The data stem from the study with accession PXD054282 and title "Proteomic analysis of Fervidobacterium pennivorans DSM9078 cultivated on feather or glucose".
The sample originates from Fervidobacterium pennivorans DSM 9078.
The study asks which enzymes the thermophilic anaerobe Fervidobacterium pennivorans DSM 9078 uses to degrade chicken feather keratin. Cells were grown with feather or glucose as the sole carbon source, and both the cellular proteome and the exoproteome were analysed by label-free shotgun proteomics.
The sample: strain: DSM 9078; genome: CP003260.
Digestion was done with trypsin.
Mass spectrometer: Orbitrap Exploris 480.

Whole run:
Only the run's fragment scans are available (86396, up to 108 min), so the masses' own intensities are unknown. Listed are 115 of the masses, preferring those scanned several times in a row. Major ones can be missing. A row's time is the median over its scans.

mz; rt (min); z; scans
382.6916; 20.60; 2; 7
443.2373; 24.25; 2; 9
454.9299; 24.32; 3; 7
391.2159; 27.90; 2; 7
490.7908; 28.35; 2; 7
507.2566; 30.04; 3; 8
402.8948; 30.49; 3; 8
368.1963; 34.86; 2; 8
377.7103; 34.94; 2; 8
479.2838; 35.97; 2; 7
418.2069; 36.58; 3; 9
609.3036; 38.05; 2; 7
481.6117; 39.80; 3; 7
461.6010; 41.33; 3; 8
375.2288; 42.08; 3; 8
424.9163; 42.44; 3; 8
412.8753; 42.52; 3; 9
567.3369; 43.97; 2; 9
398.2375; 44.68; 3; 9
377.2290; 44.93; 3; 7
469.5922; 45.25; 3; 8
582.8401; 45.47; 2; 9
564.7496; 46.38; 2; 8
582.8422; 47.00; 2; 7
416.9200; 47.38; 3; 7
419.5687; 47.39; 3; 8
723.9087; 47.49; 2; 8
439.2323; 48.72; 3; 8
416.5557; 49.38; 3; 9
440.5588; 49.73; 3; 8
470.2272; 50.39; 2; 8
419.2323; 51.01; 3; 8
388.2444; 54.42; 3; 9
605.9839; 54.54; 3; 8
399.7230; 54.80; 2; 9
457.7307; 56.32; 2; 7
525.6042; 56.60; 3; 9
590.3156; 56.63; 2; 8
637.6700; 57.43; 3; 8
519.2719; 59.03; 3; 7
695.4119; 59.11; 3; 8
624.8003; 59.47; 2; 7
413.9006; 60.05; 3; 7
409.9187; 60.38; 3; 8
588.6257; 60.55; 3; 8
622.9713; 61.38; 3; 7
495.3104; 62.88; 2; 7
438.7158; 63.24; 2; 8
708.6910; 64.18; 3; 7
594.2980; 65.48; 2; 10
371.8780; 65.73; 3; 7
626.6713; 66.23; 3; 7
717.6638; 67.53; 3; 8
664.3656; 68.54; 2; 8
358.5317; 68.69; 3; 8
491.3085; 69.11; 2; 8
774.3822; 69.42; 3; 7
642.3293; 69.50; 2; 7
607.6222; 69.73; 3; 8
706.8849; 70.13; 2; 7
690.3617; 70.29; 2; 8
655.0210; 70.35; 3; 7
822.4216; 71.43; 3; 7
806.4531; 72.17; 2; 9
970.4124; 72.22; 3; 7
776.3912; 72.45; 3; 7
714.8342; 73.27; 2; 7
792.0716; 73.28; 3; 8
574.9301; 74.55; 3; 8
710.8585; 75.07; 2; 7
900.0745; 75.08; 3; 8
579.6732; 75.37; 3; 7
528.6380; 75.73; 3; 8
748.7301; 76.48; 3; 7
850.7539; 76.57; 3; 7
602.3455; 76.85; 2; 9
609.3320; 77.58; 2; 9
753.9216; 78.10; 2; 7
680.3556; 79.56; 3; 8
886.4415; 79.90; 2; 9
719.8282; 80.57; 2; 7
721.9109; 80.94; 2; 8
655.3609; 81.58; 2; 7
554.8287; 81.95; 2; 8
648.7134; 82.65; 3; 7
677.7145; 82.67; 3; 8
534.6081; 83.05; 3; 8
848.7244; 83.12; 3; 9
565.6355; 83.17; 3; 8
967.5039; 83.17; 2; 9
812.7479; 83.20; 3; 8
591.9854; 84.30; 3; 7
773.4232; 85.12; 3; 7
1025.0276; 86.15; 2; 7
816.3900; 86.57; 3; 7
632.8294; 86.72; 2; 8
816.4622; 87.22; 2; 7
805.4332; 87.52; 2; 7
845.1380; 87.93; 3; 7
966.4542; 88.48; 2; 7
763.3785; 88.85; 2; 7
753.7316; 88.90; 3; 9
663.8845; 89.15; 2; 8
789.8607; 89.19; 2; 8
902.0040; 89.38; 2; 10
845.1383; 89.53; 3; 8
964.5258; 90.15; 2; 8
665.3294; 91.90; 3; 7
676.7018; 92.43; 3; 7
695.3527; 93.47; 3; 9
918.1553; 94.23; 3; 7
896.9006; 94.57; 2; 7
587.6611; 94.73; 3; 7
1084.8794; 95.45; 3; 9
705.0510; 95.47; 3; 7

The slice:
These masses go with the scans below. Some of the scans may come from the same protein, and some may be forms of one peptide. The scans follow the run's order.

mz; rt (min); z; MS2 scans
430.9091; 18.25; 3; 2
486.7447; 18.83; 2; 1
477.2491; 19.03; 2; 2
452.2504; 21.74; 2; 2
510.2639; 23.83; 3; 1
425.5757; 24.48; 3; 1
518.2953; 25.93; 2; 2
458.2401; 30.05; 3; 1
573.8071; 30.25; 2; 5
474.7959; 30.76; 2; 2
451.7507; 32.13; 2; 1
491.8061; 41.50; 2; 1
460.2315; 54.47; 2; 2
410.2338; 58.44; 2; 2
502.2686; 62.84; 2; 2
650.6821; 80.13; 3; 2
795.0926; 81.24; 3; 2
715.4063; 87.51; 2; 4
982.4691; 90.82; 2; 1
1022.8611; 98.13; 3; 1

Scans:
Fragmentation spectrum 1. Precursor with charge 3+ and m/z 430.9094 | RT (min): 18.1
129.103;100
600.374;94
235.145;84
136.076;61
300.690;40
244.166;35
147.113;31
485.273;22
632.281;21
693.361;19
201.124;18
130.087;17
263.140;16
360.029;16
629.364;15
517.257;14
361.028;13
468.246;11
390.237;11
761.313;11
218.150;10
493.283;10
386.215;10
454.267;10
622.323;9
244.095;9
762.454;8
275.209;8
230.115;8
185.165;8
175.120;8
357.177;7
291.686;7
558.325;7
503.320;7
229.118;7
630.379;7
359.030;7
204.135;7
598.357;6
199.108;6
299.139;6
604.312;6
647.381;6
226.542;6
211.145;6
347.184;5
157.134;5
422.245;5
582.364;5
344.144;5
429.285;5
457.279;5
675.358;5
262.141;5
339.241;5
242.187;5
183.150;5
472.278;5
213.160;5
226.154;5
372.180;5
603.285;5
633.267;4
Ranking: {"KNEIIAEAM(ox)KK": "very strong, 99%"}
Ion assignments: 147.113 = y1; 275.209 = y2; 422.245 = y3; 493.283 = y4; 622.323 = y5; 693.361 = y6; 347.184 = y6++; 485.273 = b4; 598.357 = b5; 129.103 = y1-H2O; 130.087 = y1-NH3; 429.285 = y4-CH4SO; 558.325 = y5-CH4SO; 604.312 = y5-H2O; 629.364 = y6-CH4SO; 675.358 = y6-H2O; 468.246 = b4-NH3; 457.279 = a4

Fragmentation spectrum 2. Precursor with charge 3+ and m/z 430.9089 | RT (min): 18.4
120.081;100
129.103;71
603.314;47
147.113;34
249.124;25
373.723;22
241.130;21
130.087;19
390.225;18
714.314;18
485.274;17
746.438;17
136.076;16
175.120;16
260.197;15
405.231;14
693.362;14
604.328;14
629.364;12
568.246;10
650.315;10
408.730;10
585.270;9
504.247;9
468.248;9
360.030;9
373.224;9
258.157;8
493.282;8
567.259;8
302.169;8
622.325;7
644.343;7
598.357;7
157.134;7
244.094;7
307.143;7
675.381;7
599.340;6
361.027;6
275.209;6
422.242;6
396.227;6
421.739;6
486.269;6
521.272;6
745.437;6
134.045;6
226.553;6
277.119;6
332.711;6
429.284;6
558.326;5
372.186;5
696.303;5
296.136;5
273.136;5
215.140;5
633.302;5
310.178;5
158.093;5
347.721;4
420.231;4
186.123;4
The same precursor as scan 1 and at about the same time. Shared peaks include scan 1's b4, b5, y1, y2, y3, y4, y5 and y6.
Ranking: {"KNEIIAEAM(ox)KK": "very strong, 99%"}
Ion assignments: 147.113 = y1; 275.209 = y2; 422.242 = y3; 493.282 = y4; 622.325 = y5; 693.362 = y6; 372.186 = b3; 485.274 = b4; 598.357 = b5; 129.103 = y1-H2O; 130.087 = y1-NH3; 429.284 = y4-CH4SO; 558.326 = y5-CH4SO; 629.364 = y6-CH4SO; 468.248 = b4-NH3

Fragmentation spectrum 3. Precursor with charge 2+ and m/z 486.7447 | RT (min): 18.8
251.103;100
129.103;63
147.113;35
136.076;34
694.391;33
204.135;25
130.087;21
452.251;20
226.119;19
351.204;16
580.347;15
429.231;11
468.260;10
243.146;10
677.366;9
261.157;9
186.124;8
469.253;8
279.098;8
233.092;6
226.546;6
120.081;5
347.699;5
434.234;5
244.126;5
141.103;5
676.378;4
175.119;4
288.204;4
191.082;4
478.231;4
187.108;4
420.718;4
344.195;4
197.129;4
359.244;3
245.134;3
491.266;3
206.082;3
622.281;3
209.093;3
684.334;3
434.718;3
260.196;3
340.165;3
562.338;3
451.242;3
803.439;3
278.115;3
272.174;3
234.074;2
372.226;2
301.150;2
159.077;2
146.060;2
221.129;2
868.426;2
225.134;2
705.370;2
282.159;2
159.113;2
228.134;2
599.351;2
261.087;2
Ranking: {"DYNKTFGK": "very strong, 99%"}
Ion assignments: 147.113 = y1; 204.135 = y2; 351.204 = y3; 452.251 = y4; 580.347 = y5; 694.391 = y6; 347.699 = y6++; 429.231 = y7++; 279.098 = b2; 622.281 = b5; 129.103 = y1-H2O; 130.087 = y1-NH3; 186.124 = y2-H2O; 187.108 = y2-NH3; 562.338 = y5-H2O; 676.378 = y6-H2O; 677.366 = y6-NH3; 420.718 = y7-NH3++; 261.087 = b2-H2O; 251.103 = a2; 478.231 = precursor-NH3++; 243.146 = int NK; 278.115 = int YN; 344.195 = int NKT; 491.266 = int NKTF; 120.081 = immonium F; 136.076 = immonium Y

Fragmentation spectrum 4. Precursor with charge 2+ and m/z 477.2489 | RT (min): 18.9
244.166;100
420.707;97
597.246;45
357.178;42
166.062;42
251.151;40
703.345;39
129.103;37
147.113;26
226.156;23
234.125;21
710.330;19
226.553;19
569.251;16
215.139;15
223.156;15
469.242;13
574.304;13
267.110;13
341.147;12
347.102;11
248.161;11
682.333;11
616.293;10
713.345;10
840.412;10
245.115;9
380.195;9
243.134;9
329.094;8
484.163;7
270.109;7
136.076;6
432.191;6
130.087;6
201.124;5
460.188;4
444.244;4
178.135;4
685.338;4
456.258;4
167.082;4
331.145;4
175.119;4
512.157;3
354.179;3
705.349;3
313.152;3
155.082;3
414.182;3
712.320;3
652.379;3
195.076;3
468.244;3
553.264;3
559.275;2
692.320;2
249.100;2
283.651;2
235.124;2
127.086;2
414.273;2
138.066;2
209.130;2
Ranking: {"IHEC(cam)GLPK": "very strong, 99%"}
Ion assignments: 147.113 = y1; 244.166 = y2; 414.273 = y4; 574.304 = y5; 703.345 = y6; 840.412 = y7; 420.707 = y7++; 251.151 = b2; 380.195 = b3; 597.246 = b5; 710.330 = b6; 129.103 = y1-H2O; 130.087 = y1-NH3; 226.156 = y2-H2O; 685.338 = y6-H2O; 692.320 = b6-H2O; 223.156 = a2; 569.251 = a5; 682.333 = a6; 468.244 = precursor-H2O++; 249.100 = int HE-H2O; 267.110 = int HE; 329.094 = int EC(cam)G-H2O; 331.145 = int C(cam)GL; 347.102 = int EC(cam)G; 460.188 = int EC(cam)GL; 484.163 = int HEC(cam)G

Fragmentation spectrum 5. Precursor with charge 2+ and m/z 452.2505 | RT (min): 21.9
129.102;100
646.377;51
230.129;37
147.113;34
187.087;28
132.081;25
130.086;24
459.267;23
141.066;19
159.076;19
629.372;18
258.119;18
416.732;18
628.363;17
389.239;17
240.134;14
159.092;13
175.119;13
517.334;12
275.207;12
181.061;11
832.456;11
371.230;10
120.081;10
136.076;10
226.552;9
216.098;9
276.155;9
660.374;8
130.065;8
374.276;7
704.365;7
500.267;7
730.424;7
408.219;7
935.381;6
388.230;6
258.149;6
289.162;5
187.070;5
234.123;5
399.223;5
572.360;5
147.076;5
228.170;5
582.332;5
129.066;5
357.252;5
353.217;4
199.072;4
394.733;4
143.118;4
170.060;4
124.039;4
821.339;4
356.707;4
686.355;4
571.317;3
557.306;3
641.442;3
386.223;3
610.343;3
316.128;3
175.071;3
Ranking: {"AWEKLEK": "very strong, 99%"}
Ion assignments: 147.113 = y1; 276.155 = y2; 389.239 = y3; 517.334 = y4; 646.377 = y5; 832.456 = y6; 416.732 = y6++; 129.102 = y1-H2O; 130.086 = y1-NH3; 371.230 = y3-H2O; 628.363 = y5-H2O; 408.219 = y6-NH3++; 230.129 = a2; 557.306 = int WEKL; 159.092 = immonium W

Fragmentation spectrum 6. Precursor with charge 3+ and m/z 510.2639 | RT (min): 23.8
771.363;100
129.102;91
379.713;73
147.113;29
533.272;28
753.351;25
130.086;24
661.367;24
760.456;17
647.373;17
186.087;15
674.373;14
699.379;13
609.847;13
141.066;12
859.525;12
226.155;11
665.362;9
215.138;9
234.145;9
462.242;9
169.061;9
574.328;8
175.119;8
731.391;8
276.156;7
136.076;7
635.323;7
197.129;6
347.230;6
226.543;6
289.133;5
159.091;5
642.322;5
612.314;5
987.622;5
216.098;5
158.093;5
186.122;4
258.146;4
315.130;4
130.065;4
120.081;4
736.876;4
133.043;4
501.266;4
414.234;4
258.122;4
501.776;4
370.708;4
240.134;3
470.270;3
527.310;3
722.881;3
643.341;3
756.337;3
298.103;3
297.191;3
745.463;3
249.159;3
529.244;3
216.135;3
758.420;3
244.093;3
Ranking: {"ELQREDPKAWEK": "very strong, 99%"}
Ion assignments: 147.113 = y1; 276.156 = y2; 533.272 = y4; 661.367 = y5; 758.420 = y6; 379.713 = y6++; 771.363 = b6; 129.102 = y1-H2O; 130.086 = y1-NH3; 258.146 = y2-H2O; 370.708 = y6-H2O++; 753.351 = b6-H2O; 215.138 = a2; 226.155 = int PK; 258.122 = int AW; 297.191 = int PKA; 612.314 = int PKAWE; 159.091 = immonium W

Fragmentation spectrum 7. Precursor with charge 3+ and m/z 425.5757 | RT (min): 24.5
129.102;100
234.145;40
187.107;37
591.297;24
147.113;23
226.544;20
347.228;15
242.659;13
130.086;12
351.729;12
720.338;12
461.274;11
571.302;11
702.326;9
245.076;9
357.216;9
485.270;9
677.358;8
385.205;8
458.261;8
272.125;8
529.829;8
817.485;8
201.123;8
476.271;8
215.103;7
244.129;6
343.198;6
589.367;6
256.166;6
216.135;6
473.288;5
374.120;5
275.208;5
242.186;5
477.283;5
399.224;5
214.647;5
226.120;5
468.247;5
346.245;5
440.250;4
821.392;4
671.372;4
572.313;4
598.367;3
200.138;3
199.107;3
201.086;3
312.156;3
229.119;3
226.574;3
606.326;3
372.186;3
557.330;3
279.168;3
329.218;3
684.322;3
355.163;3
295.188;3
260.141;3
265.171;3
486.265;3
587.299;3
Against scan 2, the neutral mass is about 16.00 Da lighter. The peaks in common include scan 2's b3, b4, y1 and y2. Moved by the same mass: that scan's y4 to 477.283, y5 to 606.326, y6 to 677.358.
Ranking: {"KNEIIAEAMKK": "strong, 90%"}
Ion assignments: 147.113 = y1; 275.208 = y2; 477.283 = y4; 606.326 = y5; 677.358 = y6; 372.186 = b3; 485.270 = b4; 129.102 = y1-H2O; 130.086 = y1-NH3; 226.120 = b2-NH3; 355.163 = b3-NH3; 468.247 = b4-NH3
Likely interfering peptide: VKDLTEDEISK, charge 3, m/z 426.23; its peaks: 234.145 = y2; 343.198 = b3; 347.228 = y3; 476.271 = y4; 557.330 = b5; 591.297 = y5; 720.338 = y6

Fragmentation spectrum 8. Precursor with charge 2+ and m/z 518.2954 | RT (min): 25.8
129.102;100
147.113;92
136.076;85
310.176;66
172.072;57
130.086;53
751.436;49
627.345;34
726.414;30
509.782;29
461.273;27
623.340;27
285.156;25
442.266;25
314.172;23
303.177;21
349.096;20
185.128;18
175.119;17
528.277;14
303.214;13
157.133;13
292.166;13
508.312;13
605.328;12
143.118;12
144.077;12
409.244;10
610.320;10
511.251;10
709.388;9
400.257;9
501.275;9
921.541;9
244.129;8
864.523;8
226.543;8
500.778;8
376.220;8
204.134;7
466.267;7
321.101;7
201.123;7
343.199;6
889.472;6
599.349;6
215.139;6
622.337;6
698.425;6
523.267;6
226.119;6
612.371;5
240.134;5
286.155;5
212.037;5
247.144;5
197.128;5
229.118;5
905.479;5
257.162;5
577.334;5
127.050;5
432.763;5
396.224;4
Ranking: {"NGIKDVVYK": "very strong, 99%"}
Ion assignments: 147.113 = y1; 310.176 = y2; 409.244 = y3; 508.312 = y4; 623.340 = y5; 751.436 = y6; 376.220 = y6++; 864.523 = y7; 432.763 = y7++; 921.541 = y8; 461.273 = y8++; 172.072 = b2; 285.156 = b3; 528.277 = b5; 627.345 = b6; 726.414 = b7; 889.472 = b8; 129.102 = y1-H2O; 130.086 = y1-NH3; 292.166 = y2-H2O; 605.328 = y5-H2O; 396.224 = b4-NH3; 511.251 = b5-NH3; 610.320 = b6-NH3; 709.388 = b7-NH3; 144.077 = a2; 257.162 = a3; 599.349 = a6; 509.782 = precursor-NH3++; 244.129 = int KD; 314.172 = int DVV; 343.199 = int KDV; 442.266 = int KDVV; 136.076 = immonium Y

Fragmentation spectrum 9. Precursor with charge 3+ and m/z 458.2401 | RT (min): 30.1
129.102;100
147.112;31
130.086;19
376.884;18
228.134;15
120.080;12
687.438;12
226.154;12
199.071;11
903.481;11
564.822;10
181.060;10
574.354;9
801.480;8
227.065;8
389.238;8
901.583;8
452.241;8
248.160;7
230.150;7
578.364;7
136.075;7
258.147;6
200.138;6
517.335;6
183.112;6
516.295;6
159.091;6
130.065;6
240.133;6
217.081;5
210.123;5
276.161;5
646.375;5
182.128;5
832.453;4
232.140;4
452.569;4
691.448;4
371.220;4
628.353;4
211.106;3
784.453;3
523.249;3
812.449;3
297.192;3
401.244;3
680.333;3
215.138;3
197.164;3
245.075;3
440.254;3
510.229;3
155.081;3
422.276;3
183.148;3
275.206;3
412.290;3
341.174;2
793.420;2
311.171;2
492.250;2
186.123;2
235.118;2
Compared with scan 5, the neutral mass is about 469.21 Da heavier. Recurring here: that scan's y1, y3, y4, y5 and y6.
Ranking: {"EDPKAWEKLEK": "very strong, 99%"}
Ion assignments: 147.112 = y1; 389.238 = y3; 517.335 = y4; 646.375 = y5; 832.453 = y6; 903.481 = y7; 516.295 = y8++; 564.822 = y9++; 376.884 = y9+++; 245.075 = b2; 129.102 = y1-H2O; 130.086 = y1-NH3; 258.147 = y2-H2O; 227.065 = b2-H2O; 523.249 = b5-H2O; 217.081 = a2; 452.241 = precursor-H2O+++; 452.569 = precursor-NH3+++; 297.192 = int PKA; 159.091 = immonium W

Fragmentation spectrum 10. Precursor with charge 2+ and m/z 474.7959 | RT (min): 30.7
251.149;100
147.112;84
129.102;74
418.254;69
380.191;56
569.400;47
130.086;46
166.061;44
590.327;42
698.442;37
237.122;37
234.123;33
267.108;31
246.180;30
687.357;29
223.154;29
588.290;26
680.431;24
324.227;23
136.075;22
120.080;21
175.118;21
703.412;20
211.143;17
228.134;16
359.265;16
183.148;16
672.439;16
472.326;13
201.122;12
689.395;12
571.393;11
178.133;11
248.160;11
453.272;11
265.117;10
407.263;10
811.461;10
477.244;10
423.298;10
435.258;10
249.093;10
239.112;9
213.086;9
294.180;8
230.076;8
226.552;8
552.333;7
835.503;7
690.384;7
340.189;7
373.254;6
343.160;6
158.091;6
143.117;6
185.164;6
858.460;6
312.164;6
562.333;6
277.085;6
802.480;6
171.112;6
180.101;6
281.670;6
Ranking: {"LHEPILVK": "very strong, 99%"}
Ion assignments: 147.112 = y1; 246.180 = y2; 359.265 = y3; 569.400 = y5; 698.442 = y6; 835.503 = y7; 418.254 = y7++; 251.149 = b2; 380.191 = b3; 477.244 = b4; 590.327 = b5; 703.412 = b6; 802.480 = b7; 129.102 = y1-H2O; 130.086 = y1-NH3; 680.431 = y6-H2O; 223.154 = a2; 562.333 = a5; 183.148 = int PI-CO; 211.143 = int PI; 239.112 = int HE-CO; 267.108 = int HE; 324.227 = int PIL; 423.298 = int PILV; 453.272 = int EPIL

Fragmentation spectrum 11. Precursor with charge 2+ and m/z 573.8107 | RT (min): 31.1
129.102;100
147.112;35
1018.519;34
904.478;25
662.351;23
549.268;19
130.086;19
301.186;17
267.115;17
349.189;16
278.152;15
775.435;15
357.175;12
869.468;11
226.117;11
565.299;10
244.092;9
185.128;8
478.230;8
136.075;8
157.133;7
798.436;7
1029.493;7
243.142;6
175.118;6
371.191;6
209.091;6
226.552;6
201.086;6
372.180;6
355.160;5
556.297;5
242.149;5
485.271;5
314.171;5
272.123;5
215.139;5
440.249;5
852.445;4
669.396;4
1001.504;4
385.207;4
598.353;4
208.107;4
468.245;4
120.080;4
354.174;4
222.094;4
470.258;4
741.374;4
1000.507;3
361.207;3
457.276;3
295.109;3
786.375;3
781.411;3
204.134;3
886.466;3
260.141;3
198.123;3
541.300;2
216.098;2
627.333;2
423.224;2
Against scan 7, the neutral mass is about 128.10 Da lighter. The peaks in common include that scan's b4 and y1. Moved by the same mass: that scan's y4 to 349.189 (y3 here), y5 to 478.230 (y4 here), y6 to 549.268 (y5 here).
Ranking: {"KNEIIAEAMK": "very strong, 99%"}
Ion assignments: 147.112 = y1; 278.152 = y2; 349.189 = y3; 478.230 = y4; 549.268 = y5; 662.351 = y6; 775.435 = y7; 904.478 = y8; 1018.519 = y9; 243.142 = b2; 485.271 = b4; 598.353 = b5; 669.396 = b6; 798.436 = b7; 869.468 = b8; 1000.507 = b9; 129.102 = y1-H2O; 130.086 = y1-NH3; 260.141 = y2-H2O; 886.466 = y8-H2O; 226.117 = b2-NH3; 354.174 = b3-H2O; 355.160 = b3-NH3; 468.245 = b4-NH3; 781.411 = b7-NH3; 852.445 = b8-NH3; 457.276 = a4; 565.299 = precursor-NH3++; 157.133 = int IA-CO; 185.128 = int IA; 201.086 = int AE; 216.098 = int NE-CO; 244.092 = int NE; 272.123 = int AEA; 314.171 = int IAE; 357.175 = int NEI; 385.207 = int IAEA; 470.258 = int NEII

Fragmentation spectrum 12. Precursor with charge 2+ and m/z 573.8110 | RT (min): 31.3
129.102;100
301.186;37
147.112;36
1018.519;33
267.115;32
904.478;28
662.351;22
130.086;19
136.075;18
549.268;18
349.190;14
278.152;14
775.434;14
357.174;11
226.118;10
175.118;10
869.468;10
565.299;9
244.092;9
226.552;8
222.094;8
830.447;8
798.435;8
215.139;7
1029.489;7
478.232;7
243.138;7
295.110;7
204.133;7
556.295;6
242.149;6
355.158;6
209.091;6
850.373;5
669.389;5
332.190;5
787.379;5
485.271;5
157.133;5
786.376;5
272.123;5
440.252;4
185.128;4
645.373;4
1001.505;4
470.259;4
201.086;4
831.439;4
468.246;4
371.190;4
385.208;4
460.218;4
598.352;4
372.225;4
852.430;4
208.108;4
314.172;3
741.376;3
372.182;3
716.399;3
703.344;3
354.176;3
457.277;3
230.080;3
The same precursor as scan 11 and at about the same time. Recurring here: that scan's y2, y3, y4, y5, y6, y7, y8 and y9.
Ranking: {"KNEIIAEAMK": "very strong, 99%"}
Ion assignments: 147.112 = y1; 278.152 = y2; 349.190 = y3; 478.232 = y4; 549.268 = y5; 662.351 = y6; 775.434 = y7; 904.478 = y8; 1018.519 = y9; 372.182 = b3; 485.271 = b4; 598.352 = b5; 669.389 = b6; 798.435 = b7; 869.468 = b8; 129.102 = y1-H2O; 130.086 = y1-NH3; 460.218 = y4-H2O; 226.118 = b2-NH3; 354.176 = b3-H2O; 355.158 = b3-NH3; 468.246 = b4-NH3; 457.277 = a4; 565.299 = precursor-NH3++; 157.133 = int IA-CO; 185.128 = int IA; 201.086 = int AE; 244.092 = int NE; 272.123 = int AEA; 314.172 = int IAE; 357.174 = int NEI; 385.208 = int IAEA; 470.259 = int NEII

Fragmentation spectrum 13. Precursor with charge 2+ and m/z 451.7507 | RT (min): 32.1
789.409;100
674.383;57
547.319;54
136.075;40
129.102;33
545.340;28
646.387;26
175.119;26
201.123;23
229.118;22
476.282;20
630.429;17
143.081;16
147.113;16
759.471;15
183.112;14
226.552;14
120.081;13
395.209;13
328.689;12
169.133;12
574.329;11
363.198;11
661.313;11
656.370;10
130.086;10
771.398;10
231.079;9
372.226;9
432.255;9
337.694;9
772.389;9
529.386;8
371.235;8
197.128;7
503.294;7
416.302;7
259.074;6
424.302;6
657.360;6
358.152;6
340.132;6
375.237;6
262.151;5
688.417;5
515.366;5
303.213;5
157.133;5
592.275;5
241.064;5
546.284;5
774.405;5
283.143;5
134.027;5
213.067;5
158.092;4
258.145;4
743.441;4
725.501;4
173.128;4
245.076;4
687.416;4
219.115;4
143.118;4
Ranking: unassigned

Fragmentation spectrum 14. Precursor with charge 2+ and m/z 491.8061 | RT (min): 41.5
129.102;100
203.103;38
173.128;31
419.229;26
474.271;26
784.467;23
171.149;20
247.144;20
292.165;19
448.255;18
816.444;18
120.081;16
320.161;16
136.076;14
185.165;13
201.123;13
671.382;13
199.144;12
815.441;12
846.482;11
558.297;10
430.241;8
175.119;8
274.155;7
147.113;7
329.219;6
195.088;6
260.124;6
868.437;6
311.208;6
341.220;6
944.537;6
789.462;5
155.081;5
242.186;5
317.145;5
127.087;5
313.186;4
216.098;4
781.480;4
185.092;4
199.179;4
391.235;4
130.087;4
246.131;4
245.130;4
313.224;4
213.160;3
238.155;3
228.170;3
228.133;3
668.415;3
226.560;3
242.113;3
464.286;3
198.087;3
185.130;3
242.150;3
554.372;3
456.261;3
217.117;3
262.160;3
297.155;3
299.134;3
Ranking: {"VVLLNRAPT": "weak, 60%"}
Ion assignments: 217.117 = y2; 558.297 = y5; 671.382 = y6; 784.467 = y7; 199.144 = b2; 171.149 = a2

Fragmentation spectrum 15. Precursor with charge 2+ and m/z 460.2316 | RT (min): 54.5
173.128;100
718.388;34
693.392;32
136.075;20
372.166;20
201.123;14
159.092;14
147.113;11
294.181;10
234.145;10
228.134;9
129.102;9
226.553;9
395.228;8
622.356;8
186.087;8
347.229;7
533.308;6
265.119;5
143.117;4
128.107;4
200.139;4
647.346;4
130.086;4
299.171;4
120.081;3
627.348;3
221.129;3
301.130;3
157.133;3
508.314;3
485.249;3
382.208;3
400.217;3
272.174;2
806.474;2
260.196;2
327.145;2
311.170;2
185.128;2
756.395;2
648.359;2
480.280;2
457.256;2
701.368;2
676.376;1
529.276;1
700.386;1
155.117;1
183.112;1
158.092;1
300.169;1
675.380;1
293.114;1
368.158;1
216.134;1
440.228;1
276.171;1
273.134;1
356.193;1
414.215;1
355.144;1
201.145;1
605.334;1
Ranking: {"YEFGYIK": "moderate, 75%"}
Ion assignments: 147.113 = y1; 260.196 = y2; 480.280 = y4; 627.348 = y5; 756.395 = y6; 293.114 = b2; 129.102 = y1-H2O; 130.086 = y1-NH3; 265.119 = a2; 120.081 = immonium F; 136.075 = immonium Y

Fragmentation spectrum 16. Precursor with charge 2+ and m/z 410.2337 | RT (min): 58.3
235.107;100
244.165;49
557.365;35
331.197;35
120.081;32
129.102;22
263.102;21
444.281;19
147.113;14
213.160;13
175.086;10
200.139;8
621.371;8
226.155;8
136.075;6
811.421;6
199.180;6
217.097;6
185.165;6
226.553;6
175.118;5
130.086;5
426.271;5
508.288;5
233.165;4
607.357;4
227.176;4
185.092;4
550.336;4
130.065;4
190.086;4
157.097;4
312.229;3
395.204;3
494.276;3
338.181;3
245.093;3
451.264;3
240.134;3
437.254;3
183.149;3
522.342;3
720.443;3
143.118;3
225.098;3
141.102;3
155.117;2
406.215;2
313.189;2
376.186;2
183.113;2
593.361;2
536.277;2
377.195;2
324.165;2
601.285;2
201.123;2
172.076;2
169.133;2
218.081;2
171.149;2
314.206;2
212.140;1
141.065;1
Ranking: {"DFLISPK": "very strong, 99%"}
Ion assignments: 147.113 = y1; 244.165 = y2; 331.197 = y3; 444.281 = y4; 557.365 = y5; 263.102 = b2; 376.186 = b3; 129.102 = y1-H2O; 130.086 = y1-NH3; 226.155 = y2-H2O; 313.189 = y3-H2O; 426.271 = y4-H2O; 245.093 = b2-H2O; 235.107 = a2; 157.097 = int SP-CO; 183.113 = int IS-H2O; 185.092 = int SP; 199.180 = int LI-CO; 201.123 = int IS; 227.176 = int LI; 314.206 = int LIS; 120.081 = immonium F

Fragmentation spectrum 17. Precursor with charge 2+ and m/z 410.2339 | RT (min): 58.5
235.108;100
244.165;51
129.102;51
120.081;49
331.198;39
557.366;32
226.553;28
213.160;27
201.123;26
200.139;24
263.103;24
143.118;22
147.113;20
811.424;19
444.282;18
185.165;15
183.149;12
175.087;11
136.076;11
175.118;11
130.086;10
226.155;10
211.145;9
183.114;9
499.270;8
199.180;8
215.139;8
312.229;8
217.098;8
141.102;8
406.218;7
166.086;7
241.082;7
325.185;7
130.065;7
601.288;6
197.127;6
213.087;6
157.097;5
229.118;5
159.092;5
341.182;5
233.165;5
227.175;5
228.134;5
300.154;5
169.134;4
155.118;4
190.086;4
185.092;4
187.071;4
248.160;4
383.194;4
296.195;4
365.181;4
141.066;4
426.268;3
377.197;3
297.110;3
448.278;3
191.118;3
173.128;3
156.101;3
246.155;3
Same precursor as scan 16 and at about the same time. Shared peaks include that scan's b2, y1, y2, y3, y4 and y5.
Ranking: {"DFLISPK": "very strong, 99%"}
Ion assignments: 147.113 = y1; 244.165 = y2; 331.198 = y3; 444.282 = y4; 557.366 = y5; 263.103 = b2; 129.102 = y1-H2O; 130.086 = y1-NH3; 226.155 = y2-H2O; 426.268 = y4-H2O; 235.108 = a2; 157.097 = int SP-CO; 173.128 = int IS-CO; 183.114 = int IS-H2O; 185.092 = int SP; 199.180 = int LI-CO; 201.123 = int IS; 227.175 = int LI; 120.081 = immonium F

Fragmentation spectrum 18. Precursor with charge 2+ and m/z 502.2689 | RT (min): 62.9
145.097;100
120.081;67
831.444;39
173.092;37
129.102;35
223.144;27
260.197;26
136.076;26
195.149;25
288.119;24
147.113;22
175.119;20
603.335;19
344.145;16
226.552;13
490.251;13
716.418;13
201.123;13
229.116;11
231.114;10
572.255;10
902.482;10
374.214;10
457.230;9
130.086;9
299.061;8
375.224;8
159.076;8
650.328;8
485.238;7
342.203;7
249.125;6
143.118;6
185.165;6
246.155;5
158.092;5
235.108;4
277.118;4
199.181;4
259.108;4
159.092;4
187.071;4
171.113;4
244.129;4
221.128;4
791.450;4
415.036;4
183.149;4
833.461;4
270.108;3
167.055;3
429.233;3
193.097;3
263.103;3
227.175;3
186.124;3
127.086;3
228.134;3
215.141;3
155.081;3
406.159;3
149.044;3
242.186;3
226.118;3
Ranking: {"TADLLDDIK": "very strong, 99%"}
Ion assignments: 147.113 = y1; 260.197 = y2; 375.224 = y3; 490.251 = y4; 603.335 = y5; 716.418 = y6; 831.444 = y7; 902.482 = y8; 173.092 = b2; 288.119 = b3; 129.102 = y1-H2O; 130.086 = y1-NH3; 242.186 = y2-H2O; 155.081 = b2-H2O; 270.108 = b3-H2O; 145.097 = a2; 159.076 = int AD-CO; 187.071 = int AD; 199.181 = int LL-CO; 201.123 = int DL-CO; 227.175 = int LL; 229.116 = int DL; 342.203 = int DLL; 344.145 = int LDD; 457.230 = int DLLD

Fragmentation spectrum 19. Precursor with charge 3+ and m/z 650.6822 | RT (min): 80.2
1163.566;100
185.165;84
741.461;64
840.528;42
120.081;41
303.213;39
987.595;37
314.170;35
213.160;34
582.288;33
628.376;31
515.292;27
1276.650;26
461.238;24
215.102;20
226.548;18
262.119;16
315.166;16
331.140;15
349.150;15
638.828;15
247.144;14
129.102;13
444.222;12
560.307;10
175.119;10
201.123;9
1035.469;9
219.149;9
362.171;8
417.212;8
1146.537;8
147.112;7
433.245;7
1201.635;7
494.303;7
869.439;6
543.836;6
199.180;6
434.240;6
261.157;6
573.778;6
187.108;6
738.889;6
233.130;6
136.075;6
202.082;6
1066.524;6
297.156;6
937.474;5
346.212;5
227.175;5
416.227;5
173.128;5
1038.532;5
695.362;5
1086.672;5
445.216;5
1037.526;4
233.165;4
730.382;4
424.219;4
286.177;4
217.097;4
Ranking: {"VIFNSILPEELRDYNK": "very strong, 99%"}
Ion assignments: 147.112 = y1; 261.157 = y2; 424.219 = y3; 937.474 = y7; 1066.524 = y8; 1163.566 = y9; 582.288 = y9++; 1276.650 = y10; 638.828 = y10++; 695.362 = y11++; 738.889 = y12++; 869.439 = y14++; 213.160 = b2; 129.102 = y1-H2O; 1146.537 = y9-NH3; 573.778 = y9-NH3++; 730.382 = y12-NH3++; 185.165 = a2; 297.156 = int NSI-H2O; 315.166 = int NSI; 331.140 = int FNS-H2O; 349.150 = int FNS; 120.081 = immonium F; 136.075 = immonium Y

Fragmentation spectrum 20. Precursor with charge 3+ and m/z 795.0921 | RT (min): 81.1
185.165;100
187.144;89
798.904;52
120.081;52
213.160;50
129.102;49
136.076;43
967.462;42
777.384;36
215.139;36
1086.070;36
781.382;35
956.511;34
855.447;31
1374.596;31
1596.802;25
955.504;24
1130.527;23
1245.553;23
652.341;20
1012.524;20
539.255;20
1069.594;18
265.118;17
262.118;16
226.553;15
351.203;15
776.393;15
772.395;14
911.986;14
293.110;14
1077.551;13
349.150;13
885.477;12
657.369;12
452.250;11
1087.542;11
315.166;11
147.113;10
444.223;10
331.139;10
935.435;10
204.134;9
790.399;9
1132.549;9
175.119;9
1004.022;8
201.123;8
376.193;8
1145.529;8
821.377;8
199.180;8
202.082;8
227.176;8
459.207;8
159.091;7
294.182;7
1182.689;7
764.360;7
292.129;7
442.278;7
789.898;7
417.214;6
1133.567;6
Against scan 19, the neutral mass is about 433.23 Da heavier. The peaks in common include scan 19's b2 and y1. Shifted by that mass, divided by the ion's charge: scan 19's y9 to 1596.802 (y13 here), y9++ to 798.904 (y13++ here), y10++ to 855.447 (y14++ here), y11++ to 911.986 (y15++ here), y12++ to 955.504 (y16++ here).
Ranking: {"VIFNSILPEELRDYNKTFGK": "very strong, 99%"}
Ion assignments: 147.113 = y1; 204.134 = y2; 351.203 = y3; 452.250 = y4; 1596.802 = y13; 798.904 = y13++; 855.447 = y14++; 911.986 = y15++; 955.504 = y16++; 1012.524 = y17++; 1086.070 = y18++; 213.160 = b2; 129.102 = y1-H2O; 789.898 = y13-H2O++; 1077.551 = y18-NH3++; 185.165 = a2; 199.180 = int IL-CO; 201.123 = int SI; 202.082 = int NS; 227.176 = int IL; 262.118 = int FN; 315.166 = int NSI; 331.139 = int FNS-H2O; 349.150 = int FNS; 120.081 = immonium F; 136.076 = immonium Y; 790.399 = y13-H2O++ isotope

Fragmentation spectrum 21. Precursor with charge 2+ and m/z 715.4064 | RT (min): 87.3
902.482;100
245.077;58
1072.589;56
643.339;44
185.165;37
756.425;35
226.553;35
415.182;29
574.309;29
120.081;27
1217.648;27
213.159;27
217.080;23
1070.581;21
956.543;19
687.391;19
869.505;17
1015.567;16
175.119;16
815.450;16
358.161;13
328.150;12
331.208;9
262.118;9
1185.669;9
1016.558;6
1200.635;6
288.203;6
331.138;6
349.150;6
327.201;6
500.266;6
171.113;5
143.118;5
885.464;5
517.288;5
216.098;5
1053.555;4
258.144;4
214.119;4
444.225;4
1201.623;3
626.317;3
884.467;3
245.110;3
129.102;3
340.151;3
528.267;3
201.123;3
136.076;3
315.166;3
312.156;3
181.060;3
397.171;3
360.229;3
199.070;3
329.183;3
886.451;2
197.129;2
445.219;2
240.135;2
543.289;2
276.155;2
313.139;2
Compared with scan 19, this peptide measures about 520.23 Da lighter. The peaks in common include that scan's b2. Shifted by that mass: that scan's y9 to 643.339 (y5 here), y10 to 756.425 (y6 here).
Ranking: {"VIFNSILPEELR": "very strong, 99%"}
Ion assignments: 175.119 = y1; 288.203 = y2; 643.339 = y5; 756.425 = y6; 869.505 = y7; 956.543 = y8; 1070.581 = y9; 1217.648 = y10; 213.159 = b2; 360.229 = b3; 626.317 = y5-NH3; 1053.555 = y9-NH3; 1200.635 = y10-NH3; 543.289 = b5-H2O; 185.165 = a2; 315.166 = int NSI; 331.138 = int FNS-H2O; 349.150 = int FNS; 120.081 = immonium F

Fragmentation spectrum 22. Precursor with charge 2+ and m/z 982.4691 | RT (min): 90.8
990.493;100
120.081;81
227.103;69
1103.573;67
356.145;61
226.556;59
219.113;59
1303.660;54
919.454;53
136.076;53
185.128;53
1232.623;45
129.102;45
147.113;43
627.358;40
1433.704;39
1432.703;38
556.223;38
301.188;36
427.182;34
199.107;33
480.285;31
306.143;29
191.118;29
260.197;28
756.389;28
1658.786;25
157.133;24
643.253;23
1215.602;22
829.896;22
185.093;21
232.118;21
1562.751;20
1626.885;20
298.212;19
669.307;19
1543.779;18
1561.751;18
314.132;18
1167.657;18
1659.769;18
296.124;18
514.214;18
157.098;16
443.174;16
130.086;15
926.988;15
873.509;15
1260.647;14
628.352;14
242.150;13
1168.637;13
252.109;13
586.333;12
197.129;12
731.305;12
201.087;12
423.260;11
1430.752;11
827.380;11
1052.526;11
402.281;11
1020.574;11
Ranking: {"FASPEEAEIAYEFGYIK": "very strong, 99%"}
Ion assignments: 147.113 = y1; 260.197 = y2; 423.260 = y3; 480.285 = y4; 627.358 = y5; 756.389 = y6; 919.454 = y7; 990.493 = y8; 1103.573 = y9; 1232.623 = y10; 1303.660 = y11; 1432.703 = y12; 1561.751 = y13; 1658.786 = y14; 829.896 = y14++; 219.113 = b2; 306.143 = b3; 129.102 = y1-H2O; 130.086 = y1-NH3; 1215.602 = y10-NH3; 191.118 = a2; 157.098 = int SP-CO; 157.133 = int IA-CO; 185.093 = int SP; 185.128 = int IA; 199.107 = int PE-CO; 201.087 = int EA; 227.103 = int PE; 356.145 = int PEE; 427.182 = int PEEA; 443.174 = int SPEE; 556.223 = int PEEAE; 669.307 = int PEEAEI; 120.081 = immonium F; 136.076 = immonium Y; 1433.704 = y12 isotope; 1562.751 = y13 isotope

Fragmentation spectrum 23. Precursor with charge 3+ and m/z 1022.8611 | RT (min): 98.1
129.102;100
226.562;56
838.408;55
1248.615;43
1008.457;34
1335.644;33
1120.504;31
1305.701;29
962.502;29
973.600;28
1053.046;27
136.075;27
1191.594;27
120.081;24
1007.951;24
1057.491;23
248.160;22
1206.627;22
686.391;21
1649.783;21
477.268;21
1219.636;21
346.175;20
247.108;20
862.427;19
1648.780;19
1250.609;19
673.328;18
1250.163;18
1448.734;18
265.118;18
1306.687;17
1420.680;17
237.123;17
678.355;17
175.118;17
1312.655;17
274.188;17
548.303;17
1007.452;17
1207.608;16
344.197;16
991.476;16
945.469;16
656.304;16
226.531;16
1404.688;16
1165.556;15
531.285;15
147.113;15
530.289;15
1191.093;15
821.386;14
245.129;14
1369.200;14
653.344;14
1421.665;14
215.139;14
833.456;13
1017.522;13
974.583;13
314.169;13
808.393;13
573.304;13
Ranking: {"KMALELFEPFVIAELSKEENAEATQTK": "very strong, 99%"}
Ion assignments: 147.113 = y1; 248.160 = y2; 477.268 = y4; 548.303 = y5; 862.427 = y8; 991.476 = y9; 1120.504 = y10; 1248.615 = y11; 1335.644 = y12; 1448.734 = y13; 1648.780 = y15; 1053.046 = y19++; 1191.093 = y21++; 573.304 = b5; 686.391 = b6; 833.456 = b7; 962.502 = b8; 530.289 = b9++; 1206.627 = b10; 1305.701 = b11; 653.344 = b11++; 129.102 = y1-H2O; 531.285 = y5-NH3; 945.469 = b8-NH3; 314.169 = int ALE; 344.197 = int PFV; 120.081 = immonium F; 1191.594 = y21++ isotope; 1649.783 = y15 isotope

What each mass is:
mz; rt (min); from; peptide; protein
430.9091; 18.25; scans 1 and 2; KNEIIAEAM(ox)KK; rpoC
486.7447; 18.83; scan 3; DYNKTFGK; rpoC
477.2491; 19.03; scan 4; IHEC(cam)GLPK; rpoC
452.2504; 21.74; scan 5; AWEKLEK; rpoC
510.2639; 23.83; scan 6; ELQREDPKAWEK; rpoC
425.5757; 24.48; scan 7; KNEIIAEAMKK; rpoC
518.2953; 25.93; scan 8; NGIKDVVYK; rpoC
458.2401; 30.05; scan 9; EDPKAWEKLEK; rpoC
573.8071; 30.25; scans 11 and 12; KNEIIAEAMK; rpoC
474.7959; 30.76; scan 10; LHEPILVK; rpoC
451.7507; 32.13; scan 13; no label; -
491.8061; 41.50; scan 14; VVLLNRAPT (uncertain); rpoC, if the peptide is right
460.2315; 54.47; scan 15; YEFGYIK (uncertain); rpoC, if the peptide is right
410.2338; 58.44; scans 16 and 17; DFLISPK; rpoC
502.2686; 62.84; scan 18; TADLLDDIK; rpoC
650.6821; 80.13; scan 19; VIFNSILPEELRDYNK; rpoC
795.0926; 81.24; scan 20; VIFNSILPEELRDYNKTFGK; rpoC
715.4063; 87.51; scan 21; VIFNSILPEELR; rpoC
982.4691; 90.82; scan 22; FASPEEAEIAYEFGYIK; rpoC
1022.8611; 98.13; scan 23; KMALELFEPFVIAELSKEENAEATQTK; rpoC

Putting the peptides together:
- Scans 1, 2, 3, 4, 5, 6, 7, 8, 9, 10, 11, 12, 16, 17, 18, 19, 20, 21, 22 and 23: 16 peptides of DNA-directed RNA polymerase subunit beta' (rpoC, H9UF08). These scans cover residues 646-680, 687-701, 819-843, 856-884, 894-902 and 920-937 of its 1650 residues. Scans 14 and 15 may belong here too.